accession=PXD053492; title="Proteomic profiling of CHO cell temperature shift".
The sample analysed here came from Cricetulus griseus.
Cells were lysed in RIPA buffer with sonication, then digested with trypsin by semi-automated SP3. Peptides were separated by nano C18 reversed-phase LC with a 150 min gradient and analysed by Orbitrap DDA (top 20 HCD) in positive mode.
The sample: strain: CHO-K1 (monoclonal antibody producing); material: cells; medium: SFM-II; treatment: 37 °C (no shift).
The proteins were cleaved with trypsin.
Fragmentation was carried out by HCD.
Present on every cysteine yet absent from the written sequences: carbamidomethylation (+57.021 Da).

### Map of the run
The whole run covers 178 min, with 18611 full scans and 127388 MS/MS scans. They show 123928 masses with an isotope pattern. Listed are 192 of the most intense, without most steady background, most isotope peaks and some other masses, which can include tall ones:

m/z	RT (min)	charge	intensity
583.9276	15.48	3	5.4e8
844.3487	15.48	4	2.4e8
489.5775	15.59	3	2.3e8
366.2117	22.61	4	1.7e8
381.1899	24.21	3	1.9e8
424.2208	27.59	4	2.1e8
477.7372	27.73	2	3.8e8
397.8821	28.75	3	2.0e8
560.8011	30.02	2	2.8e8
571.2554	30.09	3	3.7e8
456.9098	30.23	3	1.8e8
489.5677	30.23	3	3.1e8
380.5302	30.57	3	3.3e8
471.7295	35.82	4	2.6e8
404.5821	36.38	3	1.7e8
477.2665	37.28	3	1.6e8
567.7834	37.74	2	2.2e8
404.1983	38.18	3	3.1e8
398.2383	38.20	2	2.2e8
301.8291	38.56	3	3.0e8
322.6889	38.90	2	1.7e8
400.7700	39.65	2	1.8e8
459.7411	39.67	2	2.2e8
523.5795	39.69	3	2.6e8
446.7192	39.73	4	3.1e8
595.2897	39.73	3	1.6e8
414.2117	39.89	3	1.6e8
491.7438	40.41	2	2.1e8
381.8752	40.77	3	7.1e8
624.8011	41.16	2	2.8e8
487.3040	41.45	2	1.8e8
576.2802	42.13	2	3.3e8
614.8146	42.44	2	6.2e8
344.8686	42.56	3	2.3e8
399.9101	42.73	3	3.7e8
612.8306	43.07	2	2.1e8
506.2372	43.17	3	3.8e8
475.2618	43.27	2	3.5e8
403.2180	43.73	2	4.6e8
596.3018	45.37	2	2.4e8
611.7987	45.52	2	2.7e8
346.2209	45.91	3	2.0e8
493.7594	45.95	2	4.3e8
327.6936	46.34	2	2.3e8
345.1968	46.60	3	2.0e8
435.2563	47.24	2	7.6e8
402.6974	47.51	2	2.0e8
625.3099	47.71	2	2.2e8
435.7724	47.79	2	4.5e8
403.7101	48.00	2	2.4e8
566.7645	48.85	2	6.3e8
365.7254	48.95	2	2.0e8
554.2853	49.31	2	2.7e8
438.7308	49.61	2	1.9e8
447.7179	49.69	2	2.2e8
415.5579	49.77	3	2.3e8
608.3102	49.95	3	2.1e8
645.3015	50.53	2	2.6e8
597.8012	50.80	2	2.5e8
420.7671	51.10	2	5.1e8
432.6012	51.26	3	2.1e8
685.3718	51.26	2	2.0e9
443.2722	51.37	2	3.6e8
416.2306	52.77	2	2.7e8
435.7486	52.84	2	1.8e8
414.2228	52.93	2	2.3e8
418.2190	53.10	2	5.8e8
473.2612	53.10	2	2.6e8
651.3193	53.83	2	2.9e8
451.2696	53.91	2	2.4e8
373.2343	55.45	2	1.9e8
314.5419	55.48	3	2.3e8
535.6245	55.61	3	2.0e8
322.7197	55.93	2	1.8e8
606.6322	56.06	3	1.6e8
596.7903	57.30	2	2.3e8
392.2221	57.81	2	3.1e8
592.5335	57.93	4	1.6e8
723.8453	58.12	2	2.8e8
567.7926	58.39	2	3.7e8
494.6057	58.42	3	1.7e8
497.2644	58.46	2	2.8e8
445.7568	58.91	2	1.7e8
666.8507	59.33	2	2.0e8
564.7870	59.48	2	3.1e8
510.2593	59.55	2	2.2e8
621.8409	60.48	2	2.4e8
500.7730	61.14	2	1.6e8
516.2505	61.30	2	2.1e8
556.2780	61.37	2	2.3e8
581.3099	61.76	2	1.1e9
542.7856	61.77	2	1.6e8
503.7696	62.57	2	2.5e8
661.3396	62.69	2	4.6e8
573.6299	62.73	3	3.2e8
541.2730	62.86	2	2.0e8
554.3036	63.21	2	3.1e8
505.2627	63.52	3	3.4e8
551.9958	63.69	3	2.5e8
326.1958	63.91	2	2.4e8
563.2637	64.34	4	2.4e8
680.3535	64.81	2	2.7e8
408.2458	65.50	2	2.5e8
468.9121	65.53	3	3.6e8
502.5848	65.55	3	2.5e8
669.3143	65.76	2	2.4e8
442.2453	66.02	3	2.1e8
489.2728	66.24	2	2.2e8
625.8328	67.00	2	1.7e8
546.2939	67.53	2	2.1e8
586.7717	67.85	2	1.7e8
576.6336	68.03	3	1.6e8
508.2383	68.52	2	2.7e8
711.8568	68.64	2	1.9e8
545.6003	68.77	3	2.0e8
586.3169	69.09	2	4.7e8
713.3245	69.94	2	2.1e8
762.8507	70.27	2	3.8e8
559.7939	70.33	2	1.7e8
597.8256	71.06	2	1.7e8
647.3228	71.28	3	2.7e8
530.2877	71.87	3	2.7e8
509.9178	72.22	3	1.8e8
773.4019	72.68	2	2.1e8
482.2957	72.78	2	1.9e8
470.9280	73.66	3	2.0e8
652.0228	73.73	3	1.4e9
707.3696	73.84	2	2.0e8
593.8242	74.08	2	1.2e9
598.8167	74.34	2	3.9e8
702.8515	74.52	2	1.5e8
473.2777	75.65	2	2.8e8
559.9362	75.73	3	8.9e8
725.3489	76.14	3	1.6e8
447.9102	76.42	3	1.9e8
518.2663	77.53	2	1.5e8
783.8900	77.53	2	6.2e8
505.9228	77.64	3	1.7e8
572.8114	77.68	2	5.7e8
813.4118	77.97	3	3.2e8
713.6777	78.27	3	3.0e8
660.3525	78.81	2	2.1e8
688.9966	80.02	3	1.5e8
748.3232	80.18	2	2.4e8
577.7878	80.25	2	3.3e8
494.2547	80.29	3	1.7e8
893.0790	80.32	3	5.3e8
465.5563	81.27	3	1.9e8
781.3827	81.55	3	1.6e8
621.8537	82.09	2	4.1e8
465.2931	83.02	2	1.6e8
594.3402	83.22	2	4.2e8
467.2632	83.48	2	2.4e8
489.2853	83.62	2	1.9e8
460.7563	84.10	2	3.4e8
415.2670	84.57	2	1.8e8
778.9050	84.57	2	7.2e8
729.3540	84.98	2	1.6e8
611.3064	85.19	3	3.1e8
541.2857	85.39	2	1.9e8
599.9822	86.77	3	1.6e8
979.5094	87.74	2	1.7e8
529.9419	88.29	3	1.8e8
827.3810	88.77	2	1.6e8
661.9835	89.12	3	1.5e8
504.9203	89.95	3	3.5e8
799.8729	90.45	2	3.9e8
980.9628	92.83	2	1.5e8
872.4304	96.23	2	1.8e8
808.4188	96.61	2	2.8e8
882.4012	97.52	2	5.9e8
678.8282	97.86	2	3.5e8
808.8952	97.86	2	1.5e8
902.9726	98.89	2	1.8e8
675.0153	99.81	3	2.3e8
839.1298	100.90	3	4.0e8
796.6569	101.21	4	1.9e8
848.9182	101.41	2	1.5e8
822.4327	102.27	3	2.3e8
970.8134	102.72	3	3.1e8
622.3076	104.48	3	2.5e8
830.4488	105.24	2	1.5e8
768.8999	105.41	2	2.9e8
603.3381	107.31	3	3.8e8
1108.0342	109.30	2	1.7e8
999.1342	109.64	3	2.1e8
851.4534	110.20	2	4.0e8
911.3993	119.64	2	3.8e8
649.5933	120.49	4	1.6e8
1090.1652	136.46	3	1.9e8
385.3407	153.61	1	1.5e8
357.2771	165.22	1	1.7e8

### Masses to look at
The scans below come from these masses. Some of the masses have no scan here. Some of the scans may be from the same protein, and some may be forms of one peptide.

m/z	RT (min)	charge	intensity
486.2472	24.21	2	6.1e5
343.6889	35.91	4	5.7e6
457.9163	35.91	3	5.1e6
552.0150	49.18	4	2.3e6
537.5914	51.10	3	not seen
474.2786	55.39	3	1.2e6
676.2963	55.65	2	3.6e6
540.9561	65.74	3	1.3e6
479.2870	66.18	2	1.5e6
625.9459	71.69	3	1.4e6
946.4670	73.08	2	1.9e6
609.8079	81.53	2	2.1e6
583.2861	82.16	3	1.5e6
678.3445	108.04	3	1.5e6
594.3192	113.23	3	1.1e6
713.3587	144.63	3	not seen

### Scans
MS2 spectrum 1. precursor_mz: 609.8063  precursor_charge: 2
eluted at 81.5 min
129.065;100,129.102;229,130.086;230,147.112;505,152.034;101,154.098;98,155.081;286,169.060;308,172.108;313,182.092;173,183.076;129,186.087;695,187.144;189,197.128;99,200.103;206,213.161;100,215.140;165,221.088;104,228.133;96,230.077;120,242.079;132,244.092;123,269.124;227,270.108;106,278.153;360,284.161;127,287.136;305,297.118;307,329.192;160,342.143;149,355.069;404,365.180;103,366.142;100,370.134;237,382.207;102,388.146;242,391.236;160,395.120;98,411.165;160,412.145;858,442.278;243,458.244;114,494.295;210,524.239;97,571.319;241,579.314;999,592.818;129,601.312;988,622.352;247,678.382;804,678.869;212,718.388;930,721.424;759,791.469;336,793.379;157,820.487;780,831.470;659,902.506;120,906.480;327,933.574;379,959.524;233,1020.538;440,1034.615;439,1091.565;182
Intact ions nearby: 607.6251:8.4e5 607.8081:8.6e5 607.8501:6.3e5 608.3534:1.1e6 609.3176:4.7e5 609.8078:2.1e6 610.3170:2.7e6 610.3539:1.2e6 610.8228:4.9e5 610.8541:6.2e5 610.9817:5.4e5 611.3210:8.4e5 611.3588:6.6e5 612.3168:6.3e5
Top hit: GSDGAIFELGPR (0.99)
Peak annotations: 329.192 y3 | 442.278 y4 | 571.319 y5 | 718.388 y6 | 831.470 y7 | 902.506 y8 | 959.524 y9 | 388.146 b5 | 242.079 b3-H2O | 370.134 b5-H2O
Another precursor seems to contribute: GQTLVVQFTVK, 2+, precursor 610.35. Ions: 147.112 y1 | 186.087 b2 | 287.136 b3 | 494.295 y4 | 622.352 y5 | 721.424 y6 | 820.487 y7 | 933.574 y8

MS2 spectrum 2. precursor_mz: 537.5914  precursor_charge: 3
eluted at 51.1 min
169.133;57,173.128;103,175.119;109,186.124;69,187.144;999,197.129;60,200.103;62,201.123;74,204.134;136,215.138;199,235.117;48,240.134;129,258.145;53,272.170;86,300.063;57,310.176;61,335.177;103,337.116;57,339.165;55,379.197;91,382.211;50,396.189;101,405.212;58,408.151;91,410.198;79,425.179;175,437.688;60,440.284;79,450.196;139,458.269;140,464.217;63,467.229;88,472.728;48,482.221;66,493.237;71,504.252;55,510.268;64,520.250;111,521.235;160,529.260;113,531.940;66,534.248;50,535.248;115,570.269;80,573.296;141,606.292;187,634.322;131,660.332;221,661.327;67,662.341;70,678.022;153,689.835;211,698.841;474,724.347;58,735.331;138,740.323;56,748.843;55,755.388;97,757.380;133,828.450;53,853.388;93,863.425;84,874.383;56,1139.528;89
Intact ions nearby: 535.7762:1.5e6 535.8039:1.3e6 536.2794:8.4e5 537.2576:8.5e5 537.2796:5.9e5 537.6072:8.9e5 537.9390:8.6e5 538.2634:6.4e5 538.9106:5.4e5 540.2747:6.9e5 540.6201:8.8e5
Top hit: ICAHLEEPSDSVPR at M+1 (0.99)
Peak annotations: 175.119 y1 | 272.170 y2 | 186.124 y3++ | 458.269 y4 | 573.296 y5 | 660.332 y6 | 757.380 y7 | 379.197 y7++ | 748.843 y13++ | 482.221 b4 | 724.347 b6 | 853.388 b7 | 740.323 y13-NH3++

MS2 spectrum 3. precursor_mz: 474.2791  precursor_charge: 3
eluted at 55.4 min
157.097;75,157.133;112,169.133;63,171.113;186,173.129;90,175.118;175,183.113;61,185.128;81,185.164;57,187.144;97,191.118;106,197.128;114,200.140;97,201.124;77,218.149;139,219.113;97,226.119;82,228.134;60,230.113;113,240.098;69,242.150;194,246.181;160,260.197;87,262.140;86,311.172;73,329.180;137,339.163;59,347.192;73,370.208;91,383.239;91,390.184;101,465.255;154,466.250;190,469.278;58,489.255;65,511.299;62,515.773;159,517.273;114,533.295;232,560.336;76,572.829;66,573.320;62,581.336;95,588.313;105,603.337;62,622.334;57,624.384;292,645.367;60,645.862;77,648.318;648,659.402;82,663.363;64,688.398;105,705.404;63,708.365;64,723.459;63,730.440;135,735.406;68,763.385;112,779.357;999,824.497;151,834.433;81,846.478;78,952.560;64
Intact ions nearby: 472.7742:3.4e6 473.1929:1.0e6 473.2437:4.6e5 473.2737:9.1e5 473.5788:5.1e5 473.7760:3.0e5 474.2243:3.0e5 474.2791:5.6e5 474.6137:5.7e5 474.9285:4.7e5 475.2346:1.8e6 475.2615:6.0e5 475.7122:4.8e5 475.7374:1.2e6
Top hit: IQQVQTVLQHVK (0.99)
Peak annotations: 246.181 y2 | 383.239 y3 | 511.299 y4 | 624.384 y5 | 723.459 y6 | 824.497 y7 | 952.560 y8 | 242.150 b2 | 370.208 b3 | 469.278 b4 | 581.336 y10-H2O++ | 645.367 y11-H2O++ | 645.862 y11-NH3++
Another precursor seems to contribute: GLMDSVEAK, 2+, precursor 475.23. Ions: 171.113 b2 | 218.149 y2 | 347.192 y3 | 533.295 y5 | 648.318 y6 | 779.357 y7

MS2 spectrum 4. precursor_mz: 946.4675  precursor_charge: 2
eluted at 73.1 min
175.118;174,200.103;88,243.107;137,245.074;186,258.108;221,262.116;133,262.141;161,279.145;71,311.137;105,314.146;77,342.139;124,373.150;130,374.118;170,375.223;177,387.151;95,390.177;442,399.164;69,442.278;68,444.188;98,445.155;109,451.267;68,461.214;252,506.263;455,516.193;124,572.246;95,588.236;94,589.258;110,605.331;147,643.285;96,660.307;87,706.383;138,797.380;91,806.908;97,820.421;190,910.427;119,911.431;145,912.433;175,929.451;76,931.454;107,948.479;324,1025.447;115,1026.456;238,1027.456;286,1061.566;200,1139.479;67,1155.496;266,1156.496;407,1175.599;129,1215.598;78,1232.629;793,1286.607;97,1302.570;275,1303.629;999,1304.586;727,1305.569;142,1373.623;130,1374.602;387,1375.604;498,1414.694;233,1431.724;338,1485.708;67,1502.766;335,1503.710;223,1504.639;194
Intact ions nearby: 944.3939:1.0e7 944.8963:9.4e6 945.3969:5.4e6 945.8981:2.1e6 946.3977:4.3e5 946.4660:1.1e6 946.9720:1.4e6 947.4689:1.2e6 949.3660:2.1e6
Top hit: FNQAQAGNIQNTVMLDK (0.99)
Peak annotations: 262.141 y2 | 375.223 y3 | 506.263 y4 | 605.331 y5 | 706.383 y6 | 820.421 y7 | 948.479 y8 | 1061.566 y9 | 1175.599 y10 | 1232.629 y11 | 1431.724 y13 | 1502.766 y14 | 262.116 b2 | 390.177 b3 | 461.214 b4 | 660.307 b6 | 931.454 y8-NH3 | 1215.598 y11-NH3 | 1414.694 y13-NH3 | 806.908 y15-H2O++ | 373.150 b3-NH3 | 444.188 b4-NH3 | 572.246 b5-NH3 | 643.285 b6-NH3 | 200.103 internal-QA | 243.107 internal-NQ | 314.146 internal-NQA

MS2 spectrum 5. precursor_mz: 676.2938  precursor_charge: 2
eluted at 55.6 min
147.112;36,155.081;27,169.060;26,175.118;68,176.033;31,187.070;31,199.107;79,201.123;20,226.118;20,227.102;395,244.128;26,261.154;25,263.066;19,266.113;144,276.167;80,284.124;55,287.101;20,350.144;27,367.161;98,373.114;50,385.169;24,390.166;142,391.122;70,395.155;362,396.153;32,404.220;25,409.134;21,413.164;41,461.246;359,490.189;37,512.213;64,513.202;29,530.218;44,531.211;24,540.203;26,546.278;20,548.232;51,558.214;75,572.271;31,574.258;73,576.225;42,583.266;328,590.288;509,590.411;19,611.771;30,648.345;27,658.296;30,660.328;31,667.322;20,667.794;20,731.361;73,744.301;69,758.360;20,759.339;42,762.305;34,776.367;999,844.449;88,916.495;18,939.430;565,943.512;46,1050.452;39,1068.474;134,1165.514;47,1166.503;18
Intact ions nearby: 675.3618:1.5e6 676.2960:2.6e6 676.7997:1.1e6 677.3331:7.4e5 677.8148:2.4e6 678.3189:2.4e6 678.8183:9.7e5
Top hit: EGPEYWEGQTR (0.99)
Peak annotations: 175.118 y1 | 276.167 y2 | 404.220 y3 | 461.246 y4 | 590.288 y5 | 776.367 y6 | 939.430 y7 | 1068.474 y8 | 1165.514 y9 | 583.266 y9++ | 611.771 y10++ | 187.070 b2 | 284.124 b3 | 413.164 b4 | 576.225 b5 | 762.305 b6 | 572.271 y5-H2O | 758.360 y6-H2O | 759.339 y6-NH3 | 1050.452 y8-H2O | 574.258 y9-H2O++ | 169.060 b2-H2O | 266.113 b3-H2O | 395.155 b4-H2O | 558.214 b5-H2O | 744.301 b6-H2O | 385.169 a4 | 548.232 a5 | 667.794 prec-NH3++ | 155.081 internal-GP | 199.107 internal-PE-CO | 227.102 internal-PE | 390.166 internal-PEY

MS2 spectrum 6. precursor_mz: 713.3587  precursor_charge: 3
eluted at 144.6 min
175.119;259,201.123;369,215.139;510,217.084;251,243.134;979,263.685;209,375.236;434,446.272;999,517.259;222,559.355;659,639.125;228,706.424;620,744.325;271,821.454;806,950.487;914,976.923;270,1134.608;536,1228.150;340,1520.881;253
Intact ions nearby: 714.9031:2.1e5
Top hit: LEMSEATLEALEDFLASLR (0.99)
Peak annotations: 175.119 y1 | 375.236 y3 | 446.272 y4 | 559.355 y5 | 706.424 y6 | 821.454 y7 | 950.487 y8 | 1134.608 y10 | 243.134 b2 | 744.325 b7-H2O | 215.139 a2 | 201.123 internal-SL | 217.084 internal-SE

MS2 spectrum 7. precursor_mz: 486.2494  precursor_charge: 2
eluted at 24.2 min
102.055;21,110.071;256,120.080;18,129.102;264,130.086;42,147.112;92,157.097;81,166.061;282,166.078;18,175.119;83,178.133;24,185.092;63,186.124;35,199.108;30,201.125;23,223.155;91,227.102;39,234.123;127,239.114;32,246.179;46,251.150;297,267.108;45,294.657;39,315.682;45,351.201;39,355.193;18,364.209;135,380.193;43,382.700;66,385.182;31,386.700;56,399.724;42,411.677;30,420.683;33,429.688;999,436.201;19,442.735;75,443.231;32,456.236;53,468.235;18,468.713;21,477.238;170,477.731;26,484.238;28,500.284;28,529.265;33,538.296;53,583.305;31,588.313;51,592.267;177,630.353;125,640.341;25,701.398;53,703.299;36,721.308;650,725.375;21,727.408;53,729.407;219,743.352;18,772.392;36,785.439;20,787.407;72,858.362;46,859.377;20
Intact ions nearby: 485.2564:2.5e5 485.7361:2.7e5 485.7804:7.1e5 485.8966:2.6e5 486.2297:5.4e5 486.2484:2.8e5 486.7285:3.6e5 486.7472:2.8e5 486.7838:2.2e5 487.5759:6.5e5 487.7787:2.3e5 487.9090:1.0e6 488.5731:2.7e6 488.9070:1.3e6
Top hit: SPFEQHVK (0.98)
Peak annotations: 147.112 y1 | 246.179 y2 | 640.341 y5 | 787.407 y6 | 442.735 y7++ | 185.092 b2 | 129.102 y1-H2O | 130.086 y1-NH3 | 157.097 a2 | 102.055 immonium E | 110.071 immonium H | 120.080 immonium F

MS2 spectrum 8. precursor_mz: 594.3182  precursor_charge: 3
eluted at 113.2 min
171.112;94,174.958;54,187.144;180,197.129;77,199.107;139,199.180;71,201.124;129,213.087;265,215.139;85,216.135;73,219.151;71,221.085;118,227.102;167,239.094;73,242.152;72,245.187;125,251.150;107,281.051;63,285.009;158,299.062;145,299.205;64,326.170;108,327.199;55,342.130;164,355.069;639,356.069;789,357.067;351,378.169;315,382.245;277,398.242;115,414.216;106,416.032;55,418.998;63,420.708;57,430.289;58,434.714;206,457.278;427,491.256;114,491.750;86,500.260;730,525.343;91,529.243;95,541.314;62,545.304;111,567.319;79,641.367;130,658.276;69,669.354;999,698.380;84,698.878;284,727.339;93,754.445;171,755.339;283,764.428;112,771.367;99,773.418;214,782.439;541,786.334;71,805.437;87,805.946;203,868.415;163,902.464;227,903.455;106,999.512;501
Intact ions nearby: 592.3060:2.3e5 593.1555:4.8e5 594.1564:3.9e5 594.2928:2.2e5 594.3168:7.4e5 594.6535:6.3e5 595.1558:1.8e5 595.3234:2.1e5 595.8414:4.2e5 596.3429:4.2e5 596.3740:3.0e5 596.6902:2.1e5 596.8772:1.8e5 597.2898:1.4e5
Top hit: SKGLAPDLPEDLYHLI (0.70); else SKGLAPDIPEDLYHLI (0.30)
I/L variants: identical fragment masses.
Peak annotations (best match): 245.187 y2 | 382.245 y3 | 545.304 y4 | 773.418 y6 | 902.464 y7 | 999.512 y8 | 500.260 y8++ | 216.135 b2 | 457.278 b5 | 669.354 b7 | 782.439 b8 | 491.256 y8-H2O++ | 199.107 b2-NH3 | 764.428 b8-H2O | 754.445 a8 | 299.205 internal-KGL | 326.170 internal-PDL | 342.130 internal-PED | 414.216 internal-LYH | 529.243 internal-DLYH | 755.339 internal-PEDLYH

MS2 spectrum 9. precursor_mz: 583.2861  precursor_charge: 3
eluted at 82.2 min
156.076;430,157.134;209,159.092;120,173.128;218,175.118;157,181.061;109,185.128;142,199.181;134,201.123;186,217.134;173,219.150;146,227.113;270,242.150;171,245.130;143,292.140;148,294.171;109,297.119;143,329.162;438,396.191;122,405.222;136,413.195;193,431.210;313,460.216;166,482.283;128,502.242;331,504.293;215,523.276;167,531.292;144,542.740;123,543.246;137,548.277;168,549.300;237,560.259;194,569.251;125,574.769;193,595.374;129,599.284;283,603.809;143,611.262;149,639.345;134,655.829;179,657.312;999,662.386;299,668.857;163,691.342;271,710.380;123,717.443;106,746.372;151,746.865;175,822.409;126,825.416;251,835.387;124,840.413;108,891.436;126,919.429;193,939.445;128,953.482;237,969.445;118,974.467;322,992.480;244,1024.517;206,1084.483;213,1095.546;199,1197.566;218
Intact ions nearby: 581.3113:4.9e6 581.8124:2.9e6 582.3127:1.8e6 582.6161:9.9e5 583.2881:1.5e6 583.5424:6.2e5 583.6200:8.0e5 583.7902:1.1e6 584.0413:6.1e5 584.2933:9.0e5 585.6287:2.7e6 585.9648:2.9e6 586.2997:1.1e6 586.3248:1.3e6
Top hit: GPHLVQSDGTVPFWAH (0.99)
Peak annotations: 156.076 y1 | 227.113 y2 | 413.195 y3 | 560.259 y4 | 657.312 y5 | 329.162 y5++ | 292.140 b3 | 405.222 b4 | 504.293 b5 | 891.436 b9 | 992.480 b10 | 974.467 b10-H2O | 431.210 internal-PFW | 502.242 internal-PFWA | 159.092 immonium W

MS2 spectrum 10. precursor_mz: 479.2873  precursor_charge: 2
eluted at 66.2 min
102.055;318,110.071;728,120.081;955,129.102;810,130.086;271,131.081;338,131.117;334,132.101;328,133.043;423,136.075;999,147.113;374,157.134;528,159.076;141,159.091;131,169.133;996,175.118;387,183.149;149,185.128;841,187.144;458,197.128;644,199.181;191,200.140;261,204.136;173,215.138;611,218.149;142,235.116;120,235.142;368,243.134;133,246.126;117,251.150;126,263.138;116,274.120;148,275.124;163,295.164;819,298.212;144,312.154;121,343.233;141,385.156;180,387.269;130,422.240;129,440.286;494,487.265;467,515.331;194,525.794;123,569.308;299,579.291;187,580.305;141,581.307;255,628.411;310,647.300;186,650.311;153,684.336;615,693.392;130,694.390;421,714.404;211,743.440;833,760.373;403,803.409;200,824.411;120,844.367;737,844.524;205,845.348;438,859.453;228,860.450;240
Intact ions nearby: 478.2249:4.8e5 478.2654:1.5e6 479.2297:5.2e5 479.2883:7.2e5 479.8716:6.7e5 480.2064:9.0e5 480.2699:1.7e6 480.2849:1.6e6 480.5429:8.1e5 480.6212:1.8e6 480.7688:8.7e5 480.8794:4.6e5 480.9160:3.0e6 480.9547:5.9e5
Top hit: LTDLQVLR (0.99)
Peak annotations: 175.118 y1 | 387.269 y3 | 515.331 y4 | 628.411 y5 | 743.440 y6 | 215.138 b2 | 197.128 b2-H2O | 312.154 b3-H2O | 187.144 a2
Another precursor seems to contribute: LCDFGFAK, 2+, precursor 479.23. Ions: 147.113 y1 | 218.149 y2 | 274.120 b2 | 422.240 y4 | 569.308 y5 | 684.336 y6 | 844.367 y7

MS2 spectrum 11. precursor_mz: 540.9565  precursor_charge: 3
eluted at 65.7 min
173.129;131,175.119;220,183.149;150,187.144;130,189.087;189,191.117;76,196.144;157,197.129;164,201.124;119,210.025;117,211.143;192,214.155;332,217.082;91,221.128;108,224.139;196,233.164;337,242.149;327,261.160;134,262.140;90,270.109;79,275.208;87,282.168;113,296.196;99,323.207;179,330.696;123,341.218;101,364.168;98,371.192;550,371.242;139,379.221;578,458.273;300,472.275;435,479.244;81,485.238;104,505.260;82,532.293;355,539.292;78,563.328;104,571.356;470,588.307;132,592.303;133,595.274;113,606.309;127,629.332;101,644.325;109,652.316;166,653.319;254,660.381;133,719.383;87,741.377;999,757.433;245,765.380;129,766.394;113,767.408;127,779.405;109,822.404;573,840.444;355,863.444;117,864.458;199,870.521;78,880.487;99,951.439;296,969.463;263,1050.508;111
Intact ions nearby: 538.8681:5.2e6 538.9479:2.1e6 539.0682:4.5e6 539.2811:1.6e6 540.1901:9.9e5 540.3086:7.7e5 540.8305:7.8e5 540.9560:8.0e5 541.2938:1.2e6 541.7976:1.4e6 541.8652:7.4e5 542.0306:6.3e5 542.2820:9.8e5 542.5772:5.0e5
Top hit: KGYLSTDEGVLSPVR (0.90)
Peak annotations: 175.119 y1 | 371.242 y3 | 458.273 y4 | 571.356 y5 | 765.380 b7 | 951.439 b9 | 1050.508 b10 | 221.128 y4-NH3++

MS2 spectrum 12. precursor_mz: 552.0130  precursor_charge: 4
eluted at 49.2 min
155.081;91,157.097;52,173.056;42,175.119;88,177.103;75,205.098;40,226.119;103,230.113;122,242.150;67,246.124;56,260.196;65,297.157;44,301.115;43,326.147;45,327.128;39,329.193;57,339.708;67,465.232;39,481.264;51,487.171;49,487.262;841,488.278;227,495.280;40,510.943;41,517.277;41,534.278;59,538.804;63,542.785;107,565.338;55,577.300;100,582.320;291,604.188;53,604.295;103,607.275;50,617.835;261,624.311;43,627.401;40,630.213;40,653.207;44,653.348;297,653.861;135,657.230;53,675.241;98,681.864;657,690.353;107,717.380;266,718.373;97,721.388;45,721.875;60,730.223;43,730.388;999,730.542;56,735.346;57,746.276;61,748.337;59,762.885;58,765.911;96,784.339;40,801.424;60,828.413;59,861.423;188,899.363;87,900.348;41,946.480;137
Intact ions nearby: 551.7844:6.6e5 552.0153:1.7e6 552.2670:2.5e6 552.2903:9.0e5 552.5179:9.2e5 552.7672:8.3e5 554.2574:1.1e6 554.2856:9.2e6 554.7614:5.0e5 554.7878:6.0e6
Top hit: DGMGGDAAAPGAASTPAELPHRR (0.99)
Peak annotations: 175.119 y1 | 565.338 y4 | 339.708 y5++ | 488.278 y8++ | 538.804 y9++ | 582.320 y10++ | 617.835 y11++ | 653.348 y12++ | 681.864 y13++ | 730.388 y14++ | 487.262 y14+++ | 765.911 y15++ | 510.943 y15+++ | 801.424 y16++ | 173.056 b2 | 675.241 b8 | 746.276 b9 | 900.348 b11 | 721.388 y14-H2O++ | 721.875 y14-NH3++ | 657.230 b8-H2O | 155.081 internal-PG | 226.119 internal-APG | 230.113 internal-AAS | 297.157 internal-AAPG | 301.115 internal-GGDA

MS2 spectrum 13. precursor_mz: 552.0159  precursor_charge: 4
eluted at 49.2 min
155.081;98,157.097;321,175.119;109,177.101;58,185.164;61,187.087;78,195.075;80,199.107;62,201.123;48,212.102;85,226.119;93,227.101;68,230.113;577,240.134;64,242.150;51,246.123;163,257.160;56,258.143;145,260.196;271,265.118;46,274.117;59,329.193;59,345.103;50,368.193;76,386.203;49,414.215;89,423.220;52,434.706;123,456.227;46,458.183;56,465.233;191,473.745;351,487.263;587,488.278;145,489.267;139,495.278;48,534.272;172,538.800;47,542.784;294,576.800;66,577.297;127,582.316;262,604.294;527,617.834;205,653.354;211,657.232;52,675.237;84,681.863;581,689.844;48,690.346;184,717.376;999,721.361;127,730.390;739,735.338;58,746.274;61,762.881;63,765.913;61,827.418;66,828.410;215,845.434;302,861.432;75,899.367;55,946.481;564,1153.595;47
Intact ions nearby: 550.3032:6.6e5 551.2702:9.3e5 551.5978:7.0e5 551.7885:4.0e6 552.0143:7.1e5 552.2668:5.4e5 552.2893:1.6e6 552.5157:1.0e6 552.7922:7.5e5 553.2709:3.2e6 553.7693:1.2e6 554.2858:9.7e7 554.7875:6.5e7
The same precursor as scan 12 and at about the same time. The peaks in common include that scan's y9++, y10++, y11++, y12++, y13++, y14++, y14+++ and y15++.
Top hit: DGMGGDAAAPGAASTPAELPHRR (0.90)
Peak annotations: 175.119 y1 | 488.278 y8++ | 538.800 y9++ | 582.316 y10++ | 617.834 y11++ | 653.354 y12++ | 681.863 y13++ | 730.390 y14++ | 487.263 y14+++ | 765.913 y15++ | 675.237 b8 | 746.274 b9 | 657.232 b8-H2O | 212.102 internal-AAS-H2O | 226.119 internal-APG | 230.113 internal-AAS | 240.134 internal-AAP

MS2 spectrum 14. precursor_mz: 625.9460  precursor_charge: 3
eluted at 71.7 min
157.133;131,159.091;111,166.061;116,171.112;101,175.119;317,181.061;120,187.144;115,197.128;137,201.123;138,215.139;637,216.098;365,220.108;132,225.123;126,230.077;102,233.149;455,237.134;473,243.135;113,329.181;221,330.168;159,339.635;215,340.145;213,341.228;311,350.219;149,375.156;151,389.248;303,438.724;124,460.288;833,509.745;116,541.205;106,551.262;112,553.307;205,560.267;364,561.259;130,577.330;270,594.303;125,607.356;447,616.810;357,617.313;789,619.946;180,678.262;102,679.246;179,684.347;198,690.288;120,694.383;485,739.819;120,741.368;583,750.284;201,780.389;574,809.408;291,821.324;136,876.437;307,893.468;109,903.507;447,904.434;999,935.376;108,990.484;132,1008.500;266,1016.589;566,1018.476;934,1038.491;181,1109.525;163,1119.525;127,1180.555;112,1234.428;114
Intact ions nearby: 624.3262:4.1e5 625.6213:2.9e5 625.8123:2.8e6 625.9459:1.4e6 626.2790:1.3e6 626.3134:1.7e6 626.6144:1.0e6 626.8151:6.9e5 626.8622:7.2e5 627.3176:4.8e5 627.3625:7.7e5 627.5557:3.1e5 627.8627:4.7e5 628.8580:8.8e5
Top hit: QDWEHAANDDSFATIR (0.99)
Peak annotations: 175.119 y1 | 389.248 y3 | 460.288 y4 | 607.356 y5 | 694.383 y6 | 809.408 y7 | 1038.491 y9 | 1109.525 y10 | 1180.555 y11 | 541.205 b4-H2O | 678.262 b5-H2O | 679.246 b5-NH3 | 339.635 b5-H2O++ | 750.284 b6-NH3 | 375.156 b6-H2O++ | 821.324 b7-NH3 | 935.376 b8-NH3 | 216.098 a2 | 619.946 prec-H2O+++ | 159.091 immonium W

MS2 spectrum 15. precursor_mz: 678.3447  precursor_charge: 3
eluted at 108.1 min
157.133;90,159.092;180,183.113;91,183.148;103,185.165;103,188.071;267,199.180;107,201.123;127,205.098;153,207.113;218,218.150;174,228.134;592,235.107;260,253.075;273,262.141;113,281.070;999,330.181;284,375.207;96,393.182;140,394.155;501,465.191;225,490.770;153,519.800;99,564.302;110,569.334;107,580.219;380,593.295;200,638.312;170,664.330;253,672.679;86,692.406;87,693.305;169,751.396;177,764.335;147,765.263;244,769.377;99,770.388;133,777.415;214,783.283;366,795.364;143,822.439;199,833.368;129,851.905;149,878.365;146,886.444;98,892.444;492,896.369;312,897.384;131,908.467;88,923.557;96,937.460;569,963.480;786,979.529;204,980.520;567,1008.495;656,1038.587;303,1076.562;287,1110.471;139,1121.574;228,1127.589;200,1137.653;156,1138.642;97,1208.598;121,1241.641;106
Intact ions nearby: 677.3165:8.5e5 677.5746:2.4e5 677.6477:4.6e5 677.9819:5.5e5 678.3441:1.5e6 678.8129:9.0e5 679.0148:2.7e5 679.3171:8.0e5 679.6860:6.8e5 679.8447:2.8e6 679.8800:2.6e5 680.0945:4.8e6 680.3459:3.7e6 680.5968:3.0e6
Top hit: HGDDVDGSLVDTLQHLIAK (0.90)
Peak annotations: 218.150 y2 | 923.557 y8 | 1038.587 y9 | 519.800 y9++ | 1137.653 y10 | 569.334 y10++ | 783.283 b8 | 896.369 b9 | 1110.471 b11 | 795.364 b15++ | 851.905 b16++ | 201.123 y2-NH3 | 692.406 y6-NH3 | 878.365 b9-H2O | 672.679 prec-NH3+++

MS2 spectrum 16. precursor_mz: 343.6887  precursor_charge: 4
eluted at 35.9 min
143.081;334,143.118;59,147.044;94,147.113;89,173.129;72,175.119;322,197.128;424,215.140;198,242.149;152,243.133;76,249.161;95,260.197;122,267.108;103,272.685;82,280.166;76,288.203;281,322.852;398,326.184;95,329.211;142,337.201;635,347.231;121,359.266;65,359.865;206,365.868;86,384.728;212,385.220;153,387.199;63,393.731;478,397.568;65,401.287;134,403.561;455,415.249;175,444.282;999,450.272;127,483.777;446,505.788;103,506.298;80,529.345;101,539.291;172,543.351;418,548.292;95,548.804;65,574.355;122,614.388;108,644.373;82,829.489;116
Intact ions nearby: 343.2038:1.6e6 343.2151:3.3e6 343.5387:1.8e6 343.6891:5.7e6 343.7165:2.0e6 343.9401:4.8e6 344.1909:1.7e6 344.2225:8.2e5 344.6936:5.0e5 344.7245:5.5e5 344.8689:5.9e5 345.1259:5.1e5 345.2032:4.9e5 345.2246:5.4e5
Top hit: YLEHGKDQLLR (0.99)
Peak annotations: 175.119 y1 | 288.203 y2 | 401.287 y3 | 529.345 y4 | 644.373 y5 | 829.489 y7 | 415.249 y7++ | 483.777 y8++ | 322.852 y8+++ | 365.868 y9+++ | 403.561 y10+++ | 539.291 y9-H2O++ | 249.161 a2
Another precursor seems to contribute: AAVPSIK, 2+, precursor 343.21. Ions: 143.081 b2 | 147.113 y1 | 242.149 b3 | 260.197 y2 | 347.231 y3 | 444.282 y4 | 543.351 y5 | 614.388 y6

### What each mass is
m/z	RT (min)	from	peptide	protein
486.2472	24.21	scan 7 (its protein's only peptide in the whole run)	SPFEQHVK	Glucose-6-phosphate 1-dehydrogenase (A0A061HUL7) (rests on one peptide)
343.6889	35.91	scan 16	YLEHGKDQLLR	MHC class I antigen Hm1-C5 (Q8MHC1)
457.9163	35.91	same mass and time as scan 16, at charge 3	YLEHGKDQLLR	MHC class I antigen Hm1-C5 (Q8MHC1)
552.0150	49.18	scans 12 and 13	DGMGGDAAAPGAASTPAELPHRR	Lman1
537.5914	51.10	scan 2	ICAHLEEPSDSVPR at M+1	Syne2
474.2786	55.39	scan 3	IQQVQTVLQHVK	Syne2
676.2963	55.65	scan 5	EGPEYWEGQTR	MHC class I antigen Hm1-C5 (Q8MHC1)
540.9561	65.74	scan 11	KGYLSTDEGVLSPVR	Slc25a35
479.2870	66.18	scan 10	LTDLQVLR	Syne2
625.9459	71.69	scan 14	QDWEHAANDDSFATIR	Stat1
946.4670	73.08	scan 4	FNQAQAGNIQNTVMLDK	Stat1
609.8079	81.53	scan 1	GSDGAIFELGPR	Ppox
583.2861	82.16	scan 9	GPHLVQSDGTVPFWAH	Lman1
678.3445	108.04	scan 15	HGDDVDGSLVDTLQHLIAK	Syne2
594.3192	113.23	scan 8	SKGLAPDLPEDLYHLI (I or L uncertain)	RPS13
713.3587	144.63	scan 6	LEMSEATLEALEDFLASLR	Syne2

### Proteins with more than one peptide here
- Scans 2, 3, 6, 10 and 15: 5 peptides of Nesprin-2 (Syne2, A0A9J7G3Y9). These scans cover residues 753-771, 1156-1163, 1274-1287, 1315-1333 and 1888-1899 of its 6911 residues.
- Scans 4 and 14: 2 peptides of Signal transducer and activator of transcription (Stat1, G3I9F9). These scans cover residues 41-56 and 122-138 of its 749 residues.
- Scans 5 and 16: 2 peptides of MHC class I antigen Hm1-C5 (Q8MHC1). These scans cover residues 79-89 and 195-205 of its 364 residues.
- Scans 9, 12 and 13: 2 peptides of Lectin, mannose-binding, 1 (Lman1, A0A8C2LZ98). These scans cover residues 31-53 and 62-77 of its 517 residues.